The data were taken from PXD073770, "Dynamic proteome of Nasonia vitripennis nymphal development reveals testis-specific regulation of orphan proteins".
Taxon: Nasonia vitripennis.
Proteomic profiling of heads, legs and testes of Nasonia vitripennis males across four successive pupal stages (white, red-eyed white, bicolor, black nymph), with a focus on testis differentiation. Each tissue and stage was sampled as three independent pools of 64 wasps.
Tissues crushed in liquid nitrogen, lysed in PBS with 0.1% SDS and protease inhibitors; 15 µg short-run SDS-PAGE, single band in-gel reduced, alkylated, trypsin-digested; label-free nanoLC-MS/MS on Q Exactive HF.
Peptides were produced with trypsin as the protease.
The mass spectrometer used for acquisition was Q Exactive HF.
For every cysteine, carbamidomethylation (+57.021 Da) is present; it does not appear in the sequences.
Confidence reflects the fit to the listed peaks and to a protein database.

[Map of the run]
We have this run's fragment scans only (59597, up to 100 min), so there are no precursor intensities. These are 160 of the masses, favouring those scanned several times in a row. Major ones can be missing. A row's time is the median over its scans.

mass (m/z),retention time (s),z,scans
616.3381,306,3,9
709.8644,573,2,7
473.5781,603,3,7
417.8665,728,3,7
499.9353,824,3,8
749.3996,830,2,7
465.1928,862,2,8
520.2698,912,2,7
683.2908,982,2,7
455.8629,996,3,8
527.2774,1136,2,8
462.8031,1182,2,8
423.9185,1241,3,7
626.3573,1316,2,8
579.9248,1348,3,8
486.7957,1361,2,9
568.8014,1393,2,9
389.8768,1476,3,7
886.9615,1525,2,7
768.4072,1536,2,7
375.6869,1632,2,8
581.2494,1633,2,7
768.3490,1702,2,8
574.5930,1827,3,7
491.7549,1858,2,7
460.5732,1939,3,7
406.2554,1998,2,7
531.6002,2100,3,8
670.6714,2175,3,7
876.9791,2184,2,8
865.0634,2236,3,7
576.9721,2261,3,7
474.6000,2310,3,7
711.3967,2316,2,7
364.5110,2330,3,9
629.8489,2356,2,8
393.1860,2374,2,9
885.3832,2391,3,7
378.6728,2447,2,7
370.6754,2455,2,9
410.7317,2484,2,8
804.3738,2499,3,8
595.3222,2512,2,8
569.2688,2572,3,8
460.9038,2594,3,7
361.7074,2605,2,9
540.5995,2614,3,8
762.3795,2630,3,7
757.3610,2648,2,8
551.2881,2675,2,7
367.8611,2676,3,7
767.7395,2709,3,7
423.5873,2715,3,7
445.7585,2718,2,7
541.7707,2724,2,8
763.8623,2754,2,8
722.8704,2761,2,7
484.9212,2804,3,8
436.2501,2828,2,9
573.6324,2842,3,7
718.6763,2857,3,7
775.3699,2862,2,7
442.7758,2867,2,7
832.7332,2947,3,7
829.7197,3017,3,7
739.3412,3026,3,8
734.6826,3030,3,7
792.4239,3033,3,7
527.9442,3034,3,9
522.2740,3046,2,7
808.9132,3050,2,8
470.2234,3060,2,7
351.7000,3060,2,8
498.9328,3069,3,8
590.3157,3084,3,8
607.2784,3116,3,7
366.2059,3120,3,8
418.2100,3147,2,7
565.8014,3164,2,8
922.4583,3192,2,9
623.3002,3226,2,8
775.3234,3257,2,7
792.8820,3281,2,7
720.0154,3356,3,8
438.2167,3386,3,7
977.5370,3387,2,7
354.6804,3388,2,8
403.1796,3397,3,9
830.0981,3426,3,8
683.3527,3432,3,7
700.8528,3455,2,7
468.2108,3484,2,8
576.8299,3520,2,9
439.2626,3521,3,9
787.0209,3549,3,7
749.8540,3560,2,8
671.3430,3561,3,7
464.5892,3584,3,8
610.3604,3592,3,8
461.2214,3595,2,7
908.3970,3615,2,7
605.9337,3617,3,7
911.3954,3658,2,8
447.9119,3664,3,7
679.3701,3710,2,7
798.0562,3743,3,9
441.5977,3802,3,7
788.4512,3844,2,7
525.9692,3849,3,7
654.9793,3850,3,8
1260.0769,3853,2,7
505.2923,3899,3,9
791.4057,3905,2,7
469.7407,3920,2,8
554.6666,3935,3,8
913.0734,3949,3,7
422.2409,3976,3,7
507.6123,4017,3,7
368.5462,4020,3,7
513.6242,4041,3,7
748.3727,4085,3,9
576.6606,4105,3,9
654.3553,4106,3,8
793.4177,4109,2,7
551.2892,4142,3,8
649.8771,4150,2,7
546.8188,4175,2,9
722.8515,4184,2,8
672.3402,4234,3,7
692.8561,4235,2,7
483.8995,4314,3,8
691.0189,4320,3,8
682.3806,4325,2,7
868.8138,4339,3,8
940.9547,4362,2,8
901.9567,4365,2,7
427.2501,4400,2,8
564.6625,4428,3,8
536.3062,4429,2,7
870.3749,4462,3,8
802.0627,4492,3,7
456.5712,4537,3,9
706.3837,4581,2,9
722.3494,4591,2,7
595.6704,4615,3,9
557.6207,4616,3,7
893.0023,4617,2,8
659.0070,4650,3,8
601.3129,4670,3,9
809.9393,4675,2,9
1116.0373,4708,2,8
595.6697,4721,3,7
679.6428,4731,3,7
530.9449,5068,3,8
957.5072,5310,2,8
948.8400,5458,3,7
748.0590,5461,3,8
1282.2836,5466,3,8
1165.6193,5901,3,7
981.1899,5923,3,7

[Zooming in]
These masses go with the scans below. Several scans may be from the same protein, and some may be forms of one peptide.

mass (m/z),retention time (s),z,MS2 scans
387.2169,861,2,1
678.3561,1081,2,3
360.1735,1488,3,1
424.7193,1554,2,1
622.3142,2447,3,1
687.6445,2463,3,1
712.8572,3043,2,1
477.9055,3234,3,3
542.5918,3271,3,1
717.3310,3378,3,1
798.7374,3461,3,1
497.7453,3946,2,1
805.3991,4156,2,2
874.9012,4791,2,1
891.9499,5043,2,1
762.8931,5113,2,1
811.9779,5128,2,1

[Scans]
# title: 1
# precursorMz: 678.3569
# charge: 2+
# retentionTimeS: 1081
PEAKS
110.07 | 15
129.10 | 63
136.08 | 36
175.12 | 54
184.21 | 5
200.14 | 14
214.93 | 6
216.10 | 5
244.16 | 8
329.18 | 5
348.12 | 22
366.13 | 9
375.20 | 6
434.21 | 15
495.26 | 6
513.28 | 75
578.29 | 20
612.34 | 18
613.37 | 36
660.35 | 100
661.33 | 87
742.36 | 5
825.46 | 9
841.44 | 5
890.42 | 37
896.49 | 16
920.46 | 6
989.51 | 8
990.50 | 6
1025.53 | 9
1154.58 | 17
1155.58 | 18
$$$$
Ranking:
1) AKEEANVVPPGSR isolated at M+2 [0.90]
From: Tyrosinase copper-binding domain-containing protein (A0A7M6UVA7)
Fragment annotation:
175.12: y1
513.28: y5
612.34: y6
825.46: y8
896.49: y9
1025.53: y10
1154.58: y11
200.14: b2
329.18: b3
742.36: b7
841.44: b8
495.26: y5-H2O
1155.58: y11+i

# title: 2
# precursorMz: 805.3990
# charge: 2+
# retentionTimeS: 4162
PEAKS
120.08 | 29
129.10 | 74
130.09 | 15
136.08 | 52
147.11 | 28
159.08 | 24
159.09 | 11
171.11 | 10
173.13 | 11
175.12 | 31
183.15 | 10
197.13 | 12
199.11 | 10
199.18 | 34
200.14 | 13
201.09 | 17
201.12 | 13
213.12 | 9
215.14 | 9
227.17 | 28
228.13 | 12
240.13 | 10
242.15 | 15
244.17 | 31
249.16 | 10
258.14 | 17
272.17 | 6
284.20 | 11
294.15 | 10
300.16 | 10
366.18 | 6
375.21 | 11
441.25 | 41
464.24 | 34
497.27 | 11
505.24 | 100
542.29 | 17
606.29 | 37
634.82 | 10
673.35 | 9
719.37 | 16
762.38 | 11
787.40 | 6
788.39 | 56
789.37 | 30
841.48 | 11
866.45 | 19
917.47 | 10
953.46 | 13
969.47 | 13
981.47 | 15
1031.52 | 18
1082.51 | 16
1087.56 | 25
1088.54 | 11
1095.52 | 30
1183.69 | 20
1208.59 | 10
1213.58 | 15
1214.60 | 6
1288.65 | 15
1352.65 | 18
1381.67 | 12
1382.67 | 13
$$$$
Ranking:
1) TGVGSLNDFLTPNM[+15.9949]K [0.99]
From: Tyrosinase copper-binding domain-containing protein (A0A7M6UVA7)
Fragment annotation:
147.11: y1
294.15: y2
505.24: y4
606.29: y5
719.37: y6
866.45: y7
981.47: y8
1095.52: y9
1208.59: y10
1352.65: y12
159.08: b2
258.14: b3
129.10: y1-H2O
130.09: y1-NH3
441.25: y4-CH4SO
542.29: y5-CH4SO
917.47: y8-CH4SO
1288.65: y12-CH4SO
240.13: b3-H2O
497.27: b6-H2O
120.08: immonium F

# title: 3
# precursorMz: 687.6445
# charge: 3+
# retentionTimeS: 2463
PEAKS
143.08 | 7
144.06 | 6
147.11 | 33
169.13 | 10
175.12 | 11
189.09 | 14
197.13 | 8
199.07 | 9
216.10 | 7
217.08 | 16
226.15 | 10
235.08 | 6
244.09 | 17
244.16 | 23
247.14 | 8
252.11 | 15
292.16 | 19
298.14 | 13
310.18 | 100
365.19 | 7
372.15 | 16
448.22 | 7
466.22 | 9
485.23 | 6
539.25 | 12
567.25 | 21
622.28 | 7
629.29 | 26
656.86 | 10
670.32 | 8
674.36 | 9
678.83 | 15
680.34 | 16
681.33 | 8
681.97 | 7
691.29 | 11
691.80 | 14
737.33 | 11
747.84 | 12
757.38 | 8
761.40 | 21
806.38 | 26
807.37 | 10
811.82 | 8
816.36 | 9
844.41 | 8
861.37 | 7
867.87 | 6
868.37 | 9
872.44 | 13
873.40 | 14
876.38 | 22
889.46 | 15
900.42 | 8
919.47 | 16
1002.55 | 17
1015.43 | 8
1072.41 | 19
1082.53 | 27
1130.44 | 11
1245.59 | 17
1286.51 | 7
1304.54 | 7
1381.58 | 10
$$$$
Ranking:
1) DTVNHIGYDDSSKGFDYK [0.99]
From: S-adenosylmethionine synthase (A0A7M7TDD1)
Fragment annotation:
147.11: y1
310.18: y2
629.29: y5
757.38: y6
844.41: y7
466.22: y8^2
1381.58: y12
691.29: y12^2
747.84: y13^2
816.36: y14^2
873.40: y15^2
217.08: b2
567.25: b5
680.34: b6
900.42: b8
1015.43: b9
1304.54: b12
876.38: b16^2
807.37: y14-H2O^2
199.07: b2-H2O
298.14: b3-H2O
1286.51: b12-H2O
867.87: b16-NH3^2
189.09: a2
539.25: a5
681.97: precursor-NH3^3
252.11: internal NH
365.19: internal NHI
448.22: internal KGFD
691.80: y12^2+i
868.37: b16-NH3^2+i
Probably mixed in: KYYICIEGTAR, charge 2, m/z 687.35; its peaks: y1 175.12, b2 292.16, y7 806.38, y8 919.47, y9 1082.53, y10 1245.59

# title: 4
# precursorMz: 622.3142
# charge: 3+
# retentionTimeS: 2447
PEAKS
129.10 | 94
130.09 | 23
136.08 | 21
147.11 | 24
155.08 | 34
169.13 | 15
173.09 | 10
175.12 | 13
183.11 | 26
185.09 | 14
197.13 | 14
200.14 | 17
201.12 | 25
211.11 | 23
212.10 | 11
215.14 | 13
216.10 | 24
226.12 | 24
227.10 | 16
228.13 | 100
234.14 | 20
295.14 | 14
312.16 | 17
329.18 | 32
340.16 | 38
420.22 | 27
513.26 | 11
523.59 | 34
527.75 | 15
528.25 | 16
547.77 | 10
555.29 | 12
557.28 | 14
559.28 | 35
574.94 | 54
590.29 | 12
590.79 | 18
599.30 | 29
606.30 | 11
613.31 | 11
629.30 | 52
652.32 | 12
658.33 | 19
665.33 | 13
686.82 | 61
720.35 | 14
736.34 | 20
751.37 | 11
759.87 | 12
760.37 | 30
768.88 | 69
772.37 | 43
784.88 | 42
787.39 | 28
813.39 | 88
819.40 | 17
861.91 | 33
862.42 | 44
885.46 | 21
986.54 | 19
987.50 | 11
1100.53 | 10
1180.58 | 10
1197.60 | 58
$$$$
Ranking:
1) INTPGANPNTLNTHWSK [0.99]
From: Tyrosinase copper-binding domain-containing protein (A0A7M6UVA7)
Fragment annotation:
147.11: y1
234.14: y2
420.22: y3
557.28: y4
658.33: y5
772.37: y6
885.46: y7
1100.53: y9
1197.60: y10
599.30: y10^2
720.35: y13^2
768.88: y14^2
819.40: y15^2
228.13: b2
329.18: b3
129.10: y1-H2O
130.09: y1-NH3
1180.58: y10-NH3
590.29: y10-H2O^2
590.79: y10-NH3^2
759.87: y14-H2O^2
760.37: y14-NH3^2
211.11: b2-NH3
862.42: b9-NH3
200.14: a2
155.08: internal PG
197.13: internal TL-H2O
212.10: internal NP
215.14: internal TL
216.10: internal NT
226.12: internal PGA
340.16: internal PGAN

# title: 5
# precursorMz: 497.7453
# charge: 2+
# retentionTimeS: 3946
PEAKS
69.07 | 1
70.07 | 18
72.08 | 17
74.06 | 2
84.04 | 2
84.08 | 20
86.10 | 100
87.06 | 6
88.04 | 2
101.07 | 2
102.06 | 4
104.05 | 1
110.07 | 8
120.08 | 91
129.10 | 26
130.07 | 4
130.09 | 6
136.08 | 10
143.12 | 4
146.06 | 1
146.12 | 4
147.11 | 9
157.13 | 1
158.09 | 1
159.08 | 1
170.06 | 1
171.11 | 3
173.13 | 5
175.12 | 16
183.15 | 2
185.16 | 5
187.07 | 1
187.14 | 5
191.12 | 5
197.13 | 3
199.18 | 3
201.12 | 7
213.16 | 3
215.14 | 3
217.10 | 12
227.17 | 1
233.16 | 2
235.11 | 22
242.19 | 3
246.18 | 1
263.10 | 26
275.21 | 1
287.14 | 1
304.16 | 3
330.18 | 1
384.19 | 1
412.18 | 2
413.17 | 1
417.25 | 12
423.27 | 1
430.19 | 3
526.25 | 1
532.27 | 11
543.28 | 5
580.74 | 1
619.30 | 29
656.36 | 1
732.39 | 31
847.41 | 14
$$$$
Ranking:
1) FDLSDIER [0.99]
From: Tyrosinase copper-binding domain-containing protein (A0A7M6UVA7)
Fragment annotation:
175.12: y1
304.16: y2
417.25: y3
532.27: y4
619.30: y5
732.39: y6
847.41: y7
263.10: b2
158.09: y1-NH3
287.14: y2-NH3
235.11: a2
173.13: internal LS-CO
201.12: internal LS
84.04: immonium E-H2O
86.10: immonium L/I
88.04: immonium D
102.06: immonium E
120.08: immonium F

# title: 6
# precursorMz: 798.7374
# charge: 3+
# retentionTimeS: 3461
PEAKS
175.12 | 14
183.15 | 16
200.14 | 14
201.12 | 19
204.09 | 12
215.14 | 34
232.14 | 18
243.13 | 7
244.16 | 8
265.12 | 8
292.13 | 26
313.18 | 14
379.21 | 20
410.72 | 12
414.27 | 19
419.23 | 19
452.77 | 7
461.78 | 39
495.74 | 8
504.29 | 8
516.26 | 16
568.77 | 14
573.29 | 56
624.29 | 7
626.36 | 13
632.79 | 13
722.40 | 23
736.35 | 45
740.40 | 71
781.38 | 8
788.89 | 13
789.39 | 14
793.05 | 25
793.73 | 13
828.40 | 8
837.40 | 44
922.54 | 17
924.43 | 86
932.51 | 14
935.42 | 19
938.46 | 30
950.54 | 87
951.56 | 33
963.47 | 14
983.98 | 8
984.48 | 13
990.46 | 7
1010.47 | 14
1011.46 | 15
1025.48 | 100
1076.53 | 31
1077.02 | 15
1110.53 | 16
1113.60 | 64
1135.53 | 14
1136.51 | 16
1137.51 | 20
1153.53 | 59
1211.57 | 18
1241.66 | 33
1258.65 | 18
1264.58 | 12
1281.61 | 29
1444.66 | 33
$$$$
Ranking:
1) ELNLRNPIYQQTSTYGHFGR [0.99]
From: S-adenosylmethionine synthase (A0A7M7TDD1)
Fragment annotation:
175.12: y1
232.14: y2
379.21: y3
516.26: y4
573.29: y5
736.35: y6
837.40: y7
924.43: y8
1025.48: y9
1153.53: y10
1281.61: y11
1444.66: y12
1076.53: y18^2
243.13: b2
626.36: b5
740.40: b6
419.23: b7^2
950.54: b8
1113.60: b9
1241.66: b10
1110.53: b19^2
1135.53: y10-H2O
1136.51: y10-NH3
568.77: y10-NH3^2
1264.58: y11-NH3
632.79: y11-NH3^2
722.40: b6-H2O
410.72: b7-NH3^2
215.14: a2
793.05: precursor-NH3^3
265.12: internal TY
292.13: internal YQ
1137.51: y10-NH3+i

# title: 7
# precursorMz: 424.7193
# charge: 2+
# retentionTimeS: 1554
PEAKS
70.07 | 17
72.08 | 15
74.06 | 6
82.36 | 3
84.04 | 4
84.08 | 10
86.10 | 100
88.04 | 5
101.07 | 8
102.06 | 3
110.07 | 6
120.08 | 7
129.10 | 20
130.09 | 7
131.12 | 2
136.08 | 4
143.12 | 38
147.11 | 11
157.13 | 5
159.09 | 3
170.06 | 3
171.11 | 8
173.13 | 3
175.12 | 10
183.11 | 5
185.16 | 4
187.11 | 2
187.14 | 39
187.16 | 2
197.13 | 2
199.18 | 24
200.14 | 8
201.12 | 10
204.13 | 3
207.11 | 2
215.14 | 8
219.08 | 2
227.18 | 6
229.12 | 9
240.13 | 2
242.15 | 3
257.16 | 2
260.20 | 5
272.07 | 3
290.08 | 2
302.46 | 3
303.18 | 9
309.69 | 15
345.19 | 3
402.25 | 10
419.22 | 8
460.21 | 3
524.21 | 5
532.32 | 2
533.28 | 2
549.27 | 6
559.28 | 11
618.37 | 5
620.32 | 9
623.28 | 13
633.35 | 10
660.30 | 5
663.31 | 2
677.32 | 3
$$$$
Ranking:
1) LDSMVAGR [0.99]
From: Tyrosinase copper-binding domain-containing protein (A0A7M6UVA7)
Fragment annotation:
175.12: y1
303.18: y3
402.25: y4
533.28: y5
620.32: y6
229.12: b2
201.12: a2
72.08: immonium V
86.10: immonium L/I
88.04: immonium D

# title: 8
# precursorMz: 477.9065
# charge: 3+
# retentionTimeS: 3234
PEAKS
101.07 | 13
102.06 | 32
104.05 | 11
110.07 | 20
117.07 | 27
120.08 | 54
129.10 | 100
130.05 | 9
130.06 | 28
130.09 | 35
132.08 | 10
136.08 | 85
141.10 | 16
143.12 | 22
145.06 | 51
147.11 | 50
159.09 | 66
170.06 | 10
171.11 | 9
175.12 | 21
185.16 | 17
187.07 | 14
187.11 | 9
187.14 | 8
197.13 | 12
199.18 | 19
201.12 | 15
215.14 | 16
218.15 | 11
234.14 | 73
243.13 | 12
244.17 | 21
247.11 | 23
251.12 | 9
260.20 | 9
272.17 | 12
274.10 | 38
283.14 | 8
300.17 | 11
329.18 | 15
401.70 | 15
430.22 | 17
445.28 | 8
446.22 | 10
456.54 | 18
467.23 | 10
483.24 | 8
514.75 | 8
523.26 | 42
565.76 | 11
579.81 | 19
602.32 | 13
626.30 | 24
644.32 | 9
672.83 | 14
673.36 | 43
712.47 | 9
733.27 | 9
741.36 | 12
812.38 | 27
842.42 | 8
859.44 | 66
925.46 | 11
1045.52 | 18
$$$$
Ranking:
1) SGELWWARPDSK [0.99]
From: S-adenosylmethionine synthase (A0A7M7TDD1)
Fragment annotation:
147.11: y1
234.14: y2
446.22: y4
602.32: y5
673.36: y6
859.44: y7
430.22: y7^2
1045.52: y8
523.26: y8^2
579.81: y9^2
644.32: y10^2
672.83: y11^2
145.06: b2
274.10: b3
129.10: y1-H2O
130.09: y1-NH3
842.42: y7-NH3
514.75: y8-NH3^2
812.38: b7-H2O
117.07: a2
187.07: internal GE
215.14: internal EL-CO
243.13: internal EL
102.06: immonium E
159.09: immonium W

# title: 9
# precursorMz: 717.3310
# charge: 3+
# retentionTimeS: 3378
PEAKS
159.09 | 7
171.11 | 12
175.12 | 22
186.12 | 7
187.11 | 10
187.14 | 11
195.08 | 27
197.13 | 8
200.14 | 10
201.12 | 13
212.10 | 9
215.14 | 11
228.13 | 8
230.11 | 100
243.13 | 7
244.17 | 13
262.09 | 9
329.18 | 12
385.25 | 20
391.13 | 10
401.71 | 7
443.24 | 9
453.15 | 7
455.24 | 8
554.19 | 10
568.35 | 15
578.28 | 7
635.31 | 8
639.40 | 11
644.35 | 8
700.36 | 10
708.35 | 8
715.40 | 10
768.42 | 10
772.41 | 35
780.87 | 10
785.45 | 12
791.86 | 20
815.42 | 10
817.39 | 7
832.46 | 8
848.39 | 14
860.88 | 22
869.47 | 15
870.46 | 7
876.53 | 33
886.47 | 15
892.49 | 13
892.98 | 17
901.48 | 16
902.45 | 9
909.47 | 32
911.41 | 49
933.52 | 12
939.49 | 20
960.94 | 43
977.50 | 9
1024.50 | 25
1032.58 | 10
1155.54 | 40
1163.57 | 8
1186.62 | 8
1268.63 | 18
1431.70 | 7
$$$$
Ranking:
1) TQVTCEYIMDHGACVPIR [0.99]
From: S-adenosylmethionine synthase (A0A7M7TDD1)
Fragment annotation:
175.12: y1
385.25: y3
715.40: y6
772.41: y7
909.47: y8
455.24: y8^2
1024.50: y9
1155.54: y10
578.28: y10^2
1268.63: y11
1431.70: y12
780.87: y13^2
860.88: y14^2
911.41: y15^2
960.94: y16^2
230.11: b2
329.18: b3
212.10: b2-H2O
197.13: internal VP
200.14: internal QV-CO
201.12: internal VT
228.13: internal QV
262.09: internal TC
391.13: internal TCE
453.15: internal CEY
554.19: internal TCEY

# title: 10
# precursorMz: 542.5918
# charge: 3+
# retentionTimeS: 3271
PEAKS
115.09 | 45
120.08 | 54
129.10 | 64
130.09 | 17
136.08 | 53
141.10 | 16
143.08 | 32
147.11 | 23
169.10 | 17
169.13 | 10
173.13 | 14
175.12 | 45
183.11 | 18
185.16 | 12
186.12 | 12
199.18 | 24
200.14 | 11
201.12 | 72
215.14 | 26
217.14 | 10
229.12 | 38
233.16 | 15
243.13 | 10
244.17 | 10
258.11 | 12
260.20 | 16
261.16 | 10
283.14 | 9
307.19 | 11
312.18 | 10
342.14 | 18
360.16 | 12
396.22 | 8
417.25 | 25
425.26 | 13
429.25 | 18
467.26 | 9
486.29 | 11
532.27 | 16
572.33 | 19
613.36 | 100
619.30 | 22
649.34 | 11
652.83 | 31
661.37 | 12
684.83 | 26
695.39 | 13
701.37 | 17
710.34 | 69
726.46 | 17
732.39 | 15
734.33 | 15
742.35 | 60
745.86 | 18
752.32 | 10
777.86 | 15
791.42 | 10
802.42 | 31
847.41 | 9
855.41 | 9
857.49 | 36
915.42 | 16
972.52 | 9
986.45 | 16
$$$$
Relative to scan 5, the neutral mass is about 631.28 Da heavier. The peaks in common include that scan's y1, y3, y4, y5, y6 and y7.
Ranking:
1) AADAM[+15.9949]RFDLSDIER [0.99]
From: Tyrosinase copper-binding domain-containing protein (A0A7M6UVA7)
Fragment annotation:
175.12: y1
417.25: y3
532.27: y4
619.30: y5
732.39: y6
847.41: y7
684.83: y11^2
742.35: y12^2
777.86: y13^2
143.08: b2
258.11: b3
652.83: y11-CH4SO^2
710.34: y12-CH4SO^2
745.86: y13-CH4SO^2
115.09: a2
120.08: immonium F

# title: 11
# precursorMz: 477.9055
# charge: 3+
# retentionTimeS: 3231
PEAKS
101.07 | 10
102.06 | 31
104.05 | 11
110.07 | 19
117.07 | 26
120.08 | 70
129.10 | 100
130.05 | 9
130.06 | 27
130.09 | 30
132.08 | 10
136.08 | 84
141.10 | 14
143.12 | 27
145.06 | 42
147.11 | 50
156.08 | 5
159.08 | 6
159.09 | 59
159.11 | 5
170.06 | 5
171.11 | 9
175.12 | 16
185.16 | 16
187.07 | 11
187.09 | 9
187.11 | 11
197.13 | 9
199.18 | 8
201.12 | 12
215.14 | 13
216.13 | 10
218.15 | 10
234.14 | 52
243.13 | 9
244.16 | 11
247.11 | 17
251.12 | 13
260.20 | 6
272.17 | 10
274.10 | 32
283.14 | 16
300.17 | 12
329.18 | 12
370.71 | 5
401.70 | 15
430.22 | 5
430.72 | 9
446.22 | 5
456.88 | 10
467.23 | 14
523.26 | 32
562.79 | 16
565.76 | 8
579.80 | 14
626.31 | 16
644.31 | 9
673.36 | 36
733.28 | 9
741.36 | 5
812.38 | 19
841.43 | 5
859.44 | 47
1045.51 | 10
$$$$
The same precursor as scan 8 and at about the same time. Recurring here: that scan's y2, y4, y6, y7, y7^2, y8, y8^2 and y9^2.
Ranking:
1) SGELWWARPDSK [0.99]
From: S-adenosylmethionine synthase (A0A7M7TDD1)
Fragment annotation:
147.11: y1
234.14: y2
446.22: y4
673.36: y6
859.44: y7
430.22: y7^2
1045.51: y8
523.26: y8^2
579.80: y9^2
145.06: b2
274.10: b3
129.10: y1-H2O
130.09: y1-NH3
216.13: y2-H2O
841.43: y7-H2O
812.38: b7-H2O
117.07: a2
102.06: immonium E
159.09: immonium W

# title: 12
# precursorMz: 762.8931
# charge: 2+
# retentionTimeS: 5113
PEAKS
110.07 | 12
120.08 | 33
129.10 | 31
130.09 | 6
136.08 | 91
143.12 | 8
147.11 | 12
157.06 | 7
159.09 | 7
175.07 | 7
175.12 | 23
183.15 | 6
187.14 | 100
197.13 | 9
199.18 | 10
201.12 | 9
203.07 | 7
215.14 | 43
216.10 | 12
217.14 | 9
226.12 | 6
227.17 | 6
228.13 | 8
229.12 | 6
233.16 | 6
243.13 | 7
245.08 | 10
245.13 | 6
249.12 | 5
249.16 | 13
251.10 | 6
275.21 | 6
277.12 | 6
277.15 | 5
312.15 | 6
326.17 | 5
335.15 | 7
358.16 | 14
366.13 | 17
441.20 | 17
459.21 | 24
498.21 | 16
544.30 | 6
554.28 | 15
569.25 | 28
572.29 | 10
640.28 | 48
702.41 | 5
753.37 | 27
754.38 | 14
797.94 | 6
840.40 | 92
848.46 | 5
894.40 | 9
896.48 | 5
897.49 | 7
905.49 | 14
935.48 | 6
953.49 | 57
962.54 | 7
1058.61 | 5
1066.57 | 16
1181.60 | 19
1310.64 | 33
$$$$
Ranking:
1) TIEDLLSLAAYCR [0.99]
From: Tyrosinase copper-binding domain-containing protein (A0A7M6UVA7)
Fragment annotation:
175.12: y1
335.15: y2
498.21: y3
569.25: y4
640.28: y5
753.37: y6
840.40: y7
953.49: y8
1066.57: y9
1181.60: y10
1310.64: y11
215.14: b2
459.21: b4
572.29: b5
935.48: y8-H2O
197.13: b2-H2O
326.17: b3-H2O
441.20: b4-H2O
554.28: b5-H2O
187.14: a2
544.30: a5
754.38: precursor-NH3^2
199.18: internal LL-CO
201.12: internal LS
227.17: internal LL
229.12: internal DL
243.13: internal IE
245.08: internal ED
358.16: internal IED
136.08: immonium Y

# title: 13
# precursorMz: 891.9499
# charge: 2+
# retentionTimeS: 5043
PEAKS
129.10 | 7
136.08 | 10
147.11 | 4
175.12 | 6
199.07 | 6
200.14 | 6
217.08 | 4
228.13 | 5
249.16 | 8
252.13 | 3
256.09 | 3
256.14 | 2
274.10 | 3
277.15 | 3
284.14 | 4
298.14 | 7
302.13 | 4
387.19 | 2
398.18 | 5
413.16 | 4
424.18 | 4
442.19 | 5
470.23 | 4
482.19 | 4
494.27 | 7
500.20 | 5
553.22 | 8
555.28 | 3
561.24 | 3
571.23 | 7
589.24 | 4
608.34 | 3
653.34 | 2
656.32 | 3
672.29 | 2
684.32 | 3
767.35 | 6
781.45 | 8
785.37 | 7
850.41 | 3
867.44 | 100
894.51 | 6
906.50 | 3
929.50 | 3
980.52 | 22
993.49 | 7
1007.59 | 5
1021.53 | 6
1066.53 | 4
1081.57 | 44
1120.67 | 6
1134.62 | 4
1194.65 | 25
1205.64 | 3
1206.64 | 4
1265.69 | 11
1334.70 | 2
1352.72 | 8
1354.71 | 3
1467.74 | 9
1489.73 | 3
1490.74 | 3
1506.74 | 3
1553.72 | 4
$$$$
Ranking:
1) ESVDSALTIPFEATFR [0.99]
From: Tyrosinase copper-binding domain-containing protein (A0A7M6UVA7)
Fragment annotation:
175.12: y1
494.27: y4
867.44: y7
980.52: y8
1081.57: y9
1194.65: y10
1265.69: y11
1352.72: y12
1467.74: y13
217.08: b2
589.24: b6
850.41: y7-NH3
1334.70: y12-H2O
199.07: b2-H2O
298.14: b3-H2O
413.16: b4-H2O
500.20: b5-H2O
571.23: b6-H2O
684.32: b7-H2O
785.37: b8-H2O
256.09: internal DSA-H2O
274.10: internal DSA
302.13: internal SVD
387.19: internal DSAL
Probably mixed in: KEPVGVVGQIIPWNYPIMM[+15.9949]TAWK, charge 3, m/z 891.80; its peaks: y1 147.11, b9 894.51, y8 993.49, b10 1007.59, b11 1120.67, y12 1553.72

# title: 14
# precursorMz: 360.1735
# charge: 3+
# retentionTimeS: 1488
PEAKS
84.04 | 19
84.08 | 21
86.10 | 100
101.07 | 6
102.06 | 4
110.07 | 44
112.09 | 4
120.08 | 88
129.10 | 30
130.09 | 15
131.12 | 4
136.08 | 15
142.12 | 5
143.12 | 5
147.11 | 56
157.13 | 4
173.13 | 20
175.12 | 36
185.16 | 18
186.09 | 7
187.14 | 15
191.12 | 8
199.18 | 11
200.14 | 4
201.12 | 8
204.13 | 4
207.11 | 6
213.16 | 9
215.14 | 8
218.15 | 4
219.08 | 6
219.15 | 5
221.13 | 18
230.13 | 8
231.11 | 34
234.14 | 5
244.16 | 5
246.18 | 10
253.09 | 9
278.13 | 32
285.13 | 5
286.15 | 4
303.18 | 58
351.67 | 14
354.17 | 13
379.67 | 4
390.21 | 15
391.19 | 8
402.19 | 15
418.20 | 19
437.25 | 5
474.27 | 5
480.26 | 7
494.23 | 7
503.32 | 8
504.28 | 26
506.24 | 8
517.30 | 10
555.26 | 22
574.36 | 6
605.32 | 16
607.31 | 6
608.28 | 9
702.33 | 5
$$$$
Ranking:
1) QFTFHDQR [0.99]
From: Tyrosinase copper-binding domain-containing protein (A0A7M6UVA7)
Fragment annotation:
175.12: y1
303.18: y2
418.20: y3
555.26: y4
278.13: y4^2
702.33: y5
351.67: y5^2
402.19: y6^2
286.15: y2-NH3
506.24: b4-H2O
379.67: b6-H2O^2
101.07: a1
354.17: precursor-H2O^3
84.04: immonium Q-NH3
110.07: immonium H
112.09: immonium R-NH3
120.08: immonium F

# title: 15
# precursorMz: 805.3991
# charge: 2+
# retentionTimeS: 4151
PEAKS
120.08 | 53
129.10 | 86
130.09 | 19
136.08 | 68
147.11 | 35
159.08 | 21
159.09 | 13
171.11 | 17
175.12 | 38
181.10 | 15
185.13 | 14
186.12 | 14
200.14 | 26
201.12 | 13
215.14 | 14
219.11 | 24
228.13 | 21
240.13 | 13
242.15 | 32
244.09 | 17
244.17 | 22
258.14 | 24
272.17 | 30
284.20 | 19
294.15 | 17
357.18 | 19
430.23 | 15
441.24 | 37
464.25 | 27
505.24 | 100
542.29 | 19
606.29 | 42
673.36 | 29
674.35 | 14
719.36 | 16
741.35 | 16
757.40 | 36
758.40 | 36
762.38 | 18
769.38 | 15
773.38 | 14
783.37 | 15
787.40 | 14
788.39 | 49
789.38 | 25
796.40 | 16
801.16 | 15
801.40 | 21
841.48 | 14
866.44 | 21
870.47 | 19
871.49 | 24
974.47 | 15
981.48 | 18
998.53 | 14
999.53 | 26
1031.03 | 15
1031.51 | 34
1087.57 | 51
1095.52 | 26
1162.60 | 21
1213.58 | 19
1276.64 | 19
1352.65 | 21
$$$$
The same precursor as scan 2 and at about the same time. The peaks in common include that scan's y2, y4, y5, y6, y7, y8, y9 and y12.
Ranking:
1) TGVGSLNDFLTPNM[+15.9949]K [0.99]
From: Tyrosinase copper-binding domain-containing protein (A0A7M6UVA7)
Fragment annotation:
147.11: y1
294.15: y2
505.24: y4
606.29: y5
719.36: y6
866.44: y7
981.48: y8
1095.52: y9
1352.65: y12
159.08: b2
258.14: b3
129.10: y1-H2O
130.09: y1-NH3
441.24: y4-CH4SO
542.29: y5-CH4SO
1031.51: y9-CH4SO
240.13: b3-H2O
796.40: precursor-H2O^2
120.08: immonium F

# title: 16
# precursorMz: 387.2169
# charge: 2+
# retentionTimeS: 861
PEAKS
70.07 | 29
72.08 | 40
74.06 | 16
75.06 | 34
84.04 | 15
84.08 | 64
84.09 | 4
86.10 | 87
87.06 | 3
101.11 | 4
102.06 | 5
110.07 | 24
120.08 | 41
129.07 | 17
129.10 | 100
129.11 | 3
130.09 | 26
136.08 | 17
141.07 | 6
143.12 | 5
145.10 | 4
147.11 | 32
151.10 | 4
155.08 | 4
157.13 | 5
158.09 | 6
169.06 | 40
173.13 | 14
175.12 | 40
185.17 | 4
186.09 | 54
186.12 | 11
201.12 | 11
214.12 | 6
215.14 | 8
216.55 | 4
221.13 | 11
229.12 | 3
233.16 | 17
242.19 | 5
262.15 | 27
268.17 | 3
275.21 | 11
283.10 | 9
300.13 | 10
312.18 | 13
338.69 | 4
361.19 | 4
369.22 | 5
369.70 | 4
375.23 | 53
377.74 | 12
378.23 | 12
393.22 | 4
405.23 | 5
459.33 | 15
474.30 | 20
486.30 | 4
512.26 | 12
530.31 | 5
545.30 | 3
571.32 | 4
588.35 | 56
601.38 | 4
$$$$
Ranking:
1) GQNVISR [0.99]
From: Tyrosinase copper-binding domain-containing protein (A0A7M6UVA7)
Fragment annotation:
175.12: y1
262.15: y2
375.23: y3
474.30: y4
588.35: y5
186.09: b2
300.13: b3
571.32: y5-NH3
169.06: b2-NH3
283.10: b3-NH3
158.09: a2
72.08: immonium V
84.04: immonium Q-NH3
86.10: immonium L/I
87.06: immonium N
129.11: immonium R

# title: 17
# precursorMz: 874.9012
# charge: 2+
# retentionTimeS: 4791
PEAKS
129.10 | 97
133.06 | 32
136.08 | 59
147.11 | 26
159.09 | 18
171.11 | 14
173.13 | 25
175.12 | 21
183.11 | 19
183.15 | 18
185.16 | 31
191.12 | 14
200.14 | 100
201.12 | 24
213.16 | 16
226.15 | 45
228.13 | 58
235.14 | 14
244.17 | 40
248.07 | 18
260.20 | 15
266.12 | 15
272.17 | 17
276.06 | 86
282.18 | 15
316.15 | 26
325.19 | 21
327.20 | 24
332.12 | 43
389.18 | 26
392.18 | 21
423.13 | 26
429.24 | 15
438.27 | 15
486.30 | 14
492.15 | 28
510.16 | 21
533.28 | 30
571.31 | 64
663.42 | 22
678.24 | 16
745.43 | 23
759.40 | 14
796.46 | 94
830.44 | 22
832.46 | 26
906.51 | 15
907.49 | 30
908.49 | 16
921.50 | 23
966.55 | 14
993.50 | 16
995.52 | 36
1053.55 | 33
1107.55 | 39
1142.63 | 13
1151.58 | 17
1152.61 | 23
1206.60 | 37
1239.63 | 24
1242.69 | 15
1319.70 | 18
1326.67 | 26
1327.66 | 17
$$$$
Ranking:
1) DCFSWEQPKPLNLD [0.90]
From: S-adenosylmethionine synthase (A0A7M7TDD1)
Fragment annotation:
571.31: y5
796.46: y7
1053.55: y9
1239.63: y10
1326.67: y11
276.06: b2
423.13: b3
510.16: b4
906.51: y8-H2O
907.49: y8-NH3
492.15: b4-H2O
678.24: b5-H2O
248.07: a2
325.19: internal PLN
438.27: internal PLNL
663.42: internal PKPLNL
159.09: immonium W

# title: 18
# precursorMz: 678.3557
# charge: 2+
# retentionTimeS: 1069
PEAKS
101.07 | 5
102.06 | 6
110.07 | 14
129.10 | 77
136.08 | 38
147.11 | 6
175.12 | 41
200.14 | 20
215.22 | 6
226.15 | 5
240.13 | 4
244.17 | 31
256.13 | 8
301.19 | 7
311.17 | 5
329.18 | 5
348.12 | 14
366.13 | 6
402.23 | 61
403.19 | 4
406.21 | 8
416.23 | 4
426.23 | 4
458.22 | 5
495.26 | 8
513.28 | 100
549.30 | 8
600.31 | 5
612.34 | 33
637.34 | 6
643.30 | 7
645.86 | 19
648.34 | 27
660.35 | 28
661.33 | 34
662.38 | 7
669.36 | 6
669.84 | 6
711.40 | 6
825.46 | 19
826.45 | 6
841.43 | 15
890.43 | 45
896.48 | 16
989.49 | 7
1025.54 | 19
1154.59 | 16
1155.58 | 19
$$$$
Ranking:
1) AKEEANVVPPGSR isolated at M+2 [0.90]
From: Tyrosinase copper-binding domain-containing protein (A0A7M6UVA7)
Fragment annotation:
175.12: y1
416.23: y4
513.28: y5
612.34: y6
711.40: y7
825.46: y8
896.48: y9
1025.54: y10
1154.59: y11
200.14: b2
329.18: b3
458.22: b4
643.30: b6
841.43: b8
495.26: y5-H2O
311.17: b3-H2O
301.19: a3
102.06: immonium E

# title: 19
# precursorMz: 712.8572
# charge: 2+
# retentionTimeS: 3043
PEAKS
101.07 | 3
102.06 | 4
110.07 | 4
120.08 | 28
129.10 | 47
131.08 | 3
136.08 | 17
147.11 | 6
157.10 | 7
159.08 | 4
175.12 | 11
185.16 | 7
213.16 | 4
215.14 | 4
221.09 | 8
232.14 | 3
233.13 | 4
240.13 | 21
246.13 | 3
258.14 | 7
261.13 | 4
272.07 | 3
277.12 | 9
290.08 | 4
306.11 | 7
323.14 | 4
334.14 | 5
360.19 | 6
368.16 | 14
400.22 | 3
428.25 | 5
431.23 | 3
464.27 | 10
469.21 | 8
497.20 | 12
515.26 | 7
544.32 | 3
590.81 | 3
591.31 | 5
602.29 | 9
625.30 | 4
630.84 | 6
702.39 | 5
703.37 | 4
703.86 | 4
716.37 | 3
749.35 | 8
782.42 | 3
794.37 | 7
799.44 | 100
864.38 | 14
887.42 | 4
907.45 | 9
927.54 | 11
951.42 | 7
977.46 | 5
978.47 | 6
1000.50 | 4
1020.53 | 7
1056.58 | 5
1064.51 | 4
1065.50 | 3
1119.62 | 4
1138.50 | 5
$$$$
Ranking:
1) TGM[+15.9949]VLLCGEITSK [0.90]
From: S-adenosylmethionine synthase (A0A7M7TDD1)
Fragment annotation:
147.11: y1
794.37: y7
907.45: y8
1020.53: y9
159.08: b2
306.11: b3
129.10: y1-H2O
131.08: a2
703.86: precursor-H2O^2
102.06: immonium E
Probably mixed in: GVECIDFSPNER, charge 2, m/z 711.82; its peaks: b2 157.10, y1 175.12, y4 515.26, y5 602.29, y6 749.35, y7 864.38, y8 977.46

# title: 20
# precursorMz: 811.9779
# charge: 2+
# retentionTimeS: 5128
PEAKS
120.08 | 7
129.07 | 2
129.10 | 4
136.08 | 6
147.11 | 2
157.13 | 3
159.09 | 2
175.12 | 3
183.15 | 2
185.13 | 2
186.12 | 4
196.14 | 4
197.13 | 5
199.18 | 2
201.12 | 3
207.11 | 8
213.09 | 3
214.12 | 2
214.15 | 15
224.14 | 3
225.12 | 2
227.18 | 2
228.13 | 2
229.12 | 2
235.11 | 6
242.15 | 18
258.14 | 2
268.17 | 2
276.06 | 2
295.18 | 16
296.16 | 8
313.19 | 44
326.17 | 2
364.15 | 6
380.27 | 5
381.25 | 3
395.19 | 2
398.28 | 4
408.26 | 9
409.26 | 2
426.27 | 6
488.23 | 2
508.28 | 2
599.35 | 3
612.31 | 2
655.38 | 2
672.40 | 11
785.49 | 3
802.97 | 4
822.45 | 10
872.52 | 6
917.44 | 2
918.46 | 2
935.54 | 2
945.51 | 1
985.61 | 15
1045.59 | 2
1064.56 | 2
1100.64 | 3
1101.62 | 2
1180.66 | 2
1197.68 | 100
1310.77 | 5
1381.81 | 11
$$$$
Ranking:
1) QIAIPDLSLPLSLSR [0.99]
From: Tyrosinase copper-binding domain-containing protein (A0A7M6UVA7)
Fragment annotation:
175.12: y1
672.40: y6
785.49: y7
872.52: y8
985.61: y9
1197.68: y11
599.35: y11^2
1310.77: y12
1381.81: y13
242.15: b2
313.19: b3
426.27: b4
655.38: y6-NH3
1180.66: y11-NH3
224.14: b2-H2O
225.12: b2-NH3
295.18: b3-H2O
296.16: b3-NH3
408.26: b4-H2O
214.15: a2
398.28: a4
802.97: precursor-H2O^2
157.13: internal IA-CO
185.13: internal IA
201.12: internal LS
213.09: internal PD
229.12: internal DL
326.17: internal IPD

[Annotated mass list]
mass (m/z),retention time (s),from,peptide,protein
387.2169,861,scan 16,GQNVISR,Tyrosinase copper-binding domain-containing protein (A0A7M6UVA7)
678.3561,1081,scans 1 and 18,AKEEANVVPPGSR isolated at M+2,Tyrosinase copper-binding domain-containing protein (A0A7M6UVA7)
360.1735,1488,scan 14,QFTFHDQR,Tyrosinase copper-binding domain-containing protein (A0A7M6UVA7)
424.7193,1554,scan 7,LDSMVAGR,Tyrosinase copper-binding domain-containing protein (A0A7M6UVA7)
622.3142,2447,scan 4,INTPGANPNTLNTHWSK,Tyrosinase copper-binding domain-containing protein (A0A7M6UVA7)
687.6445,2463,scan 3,DTVNHIGYDDSSKGFDYK,S-adenosylmethionine synthase (A0A7M7TDD1)
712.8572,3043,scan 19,TGM[+15.9949]VLLCGEITSK,S-adenosylmethionine synthase (A0A7M7TDD1)
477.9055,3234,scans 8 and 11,SGELWWARPDSK,S-adenosylmethionine synthase (A0A7M7TDD1)
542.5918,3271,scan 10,AADAM[+15.9949]RFDLSDIER,Tyrosinase copper-binding domain-containing protein (A0A7M6UVA7)
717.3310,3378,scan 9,TQVTCEYIMDHGACVPIR,S-adenosylmethionine synthase (A0A7M7TDD1)
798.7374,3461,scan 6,ELNLRNPIYQQTSTYGHFGR,S-adenosylmethionine synthase (A0A7M7TDD1)
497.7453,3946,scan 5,FDLSDIER,Tyrosinase copper-binding domain-containing protein (A0A7M6UVA7)
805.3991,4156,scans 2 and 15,TGVGSLNDFLTPNM[+15.9949]K,Tyrosinase copper-binding domain-containing protein (A0A7M6UVA7)
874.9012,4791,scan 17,DCFSWEQPKPLNLD,S-adenosylmethionine synthase (A0A7M7TDD1)
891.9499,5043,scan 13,ESVDSALTIPFEATFR,Tyrosinase copper-binding domain-containing protein (A0A7M6UVA7)
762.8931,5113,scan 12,TIEDLLSLAAYCR,Tyrosinase copper-binding domain-containing protein (A0A7M6UVA7)
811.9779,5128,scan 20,QIAIPDLSLPLSLSR,Tyrosinase copper-binding domain-containing protein (A0A7M6UVA7)

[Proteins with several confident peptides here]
- Scans 1, 2, 4, 5, 7, 10, 12, 13, 14, 15, 16, 18 and 20: 11 peptides of Tyrosinase copper-binding domain-containing protein (A0A7M6UVA7). These scans cover residues 61-75, 102-114, 161-173, 272-279, 296-309, 436-452, 513-520, 536-558 and 651-665 of its 691 residues.
- Scans 3, 6, 8, 9, 11, 17 and 19: 6 peptides of S-adenosylmethionine synthase (A0A7M7TDD1). These scans cover residues 70-82, 93-110, 178-207 and 371-404 of its 404 residues.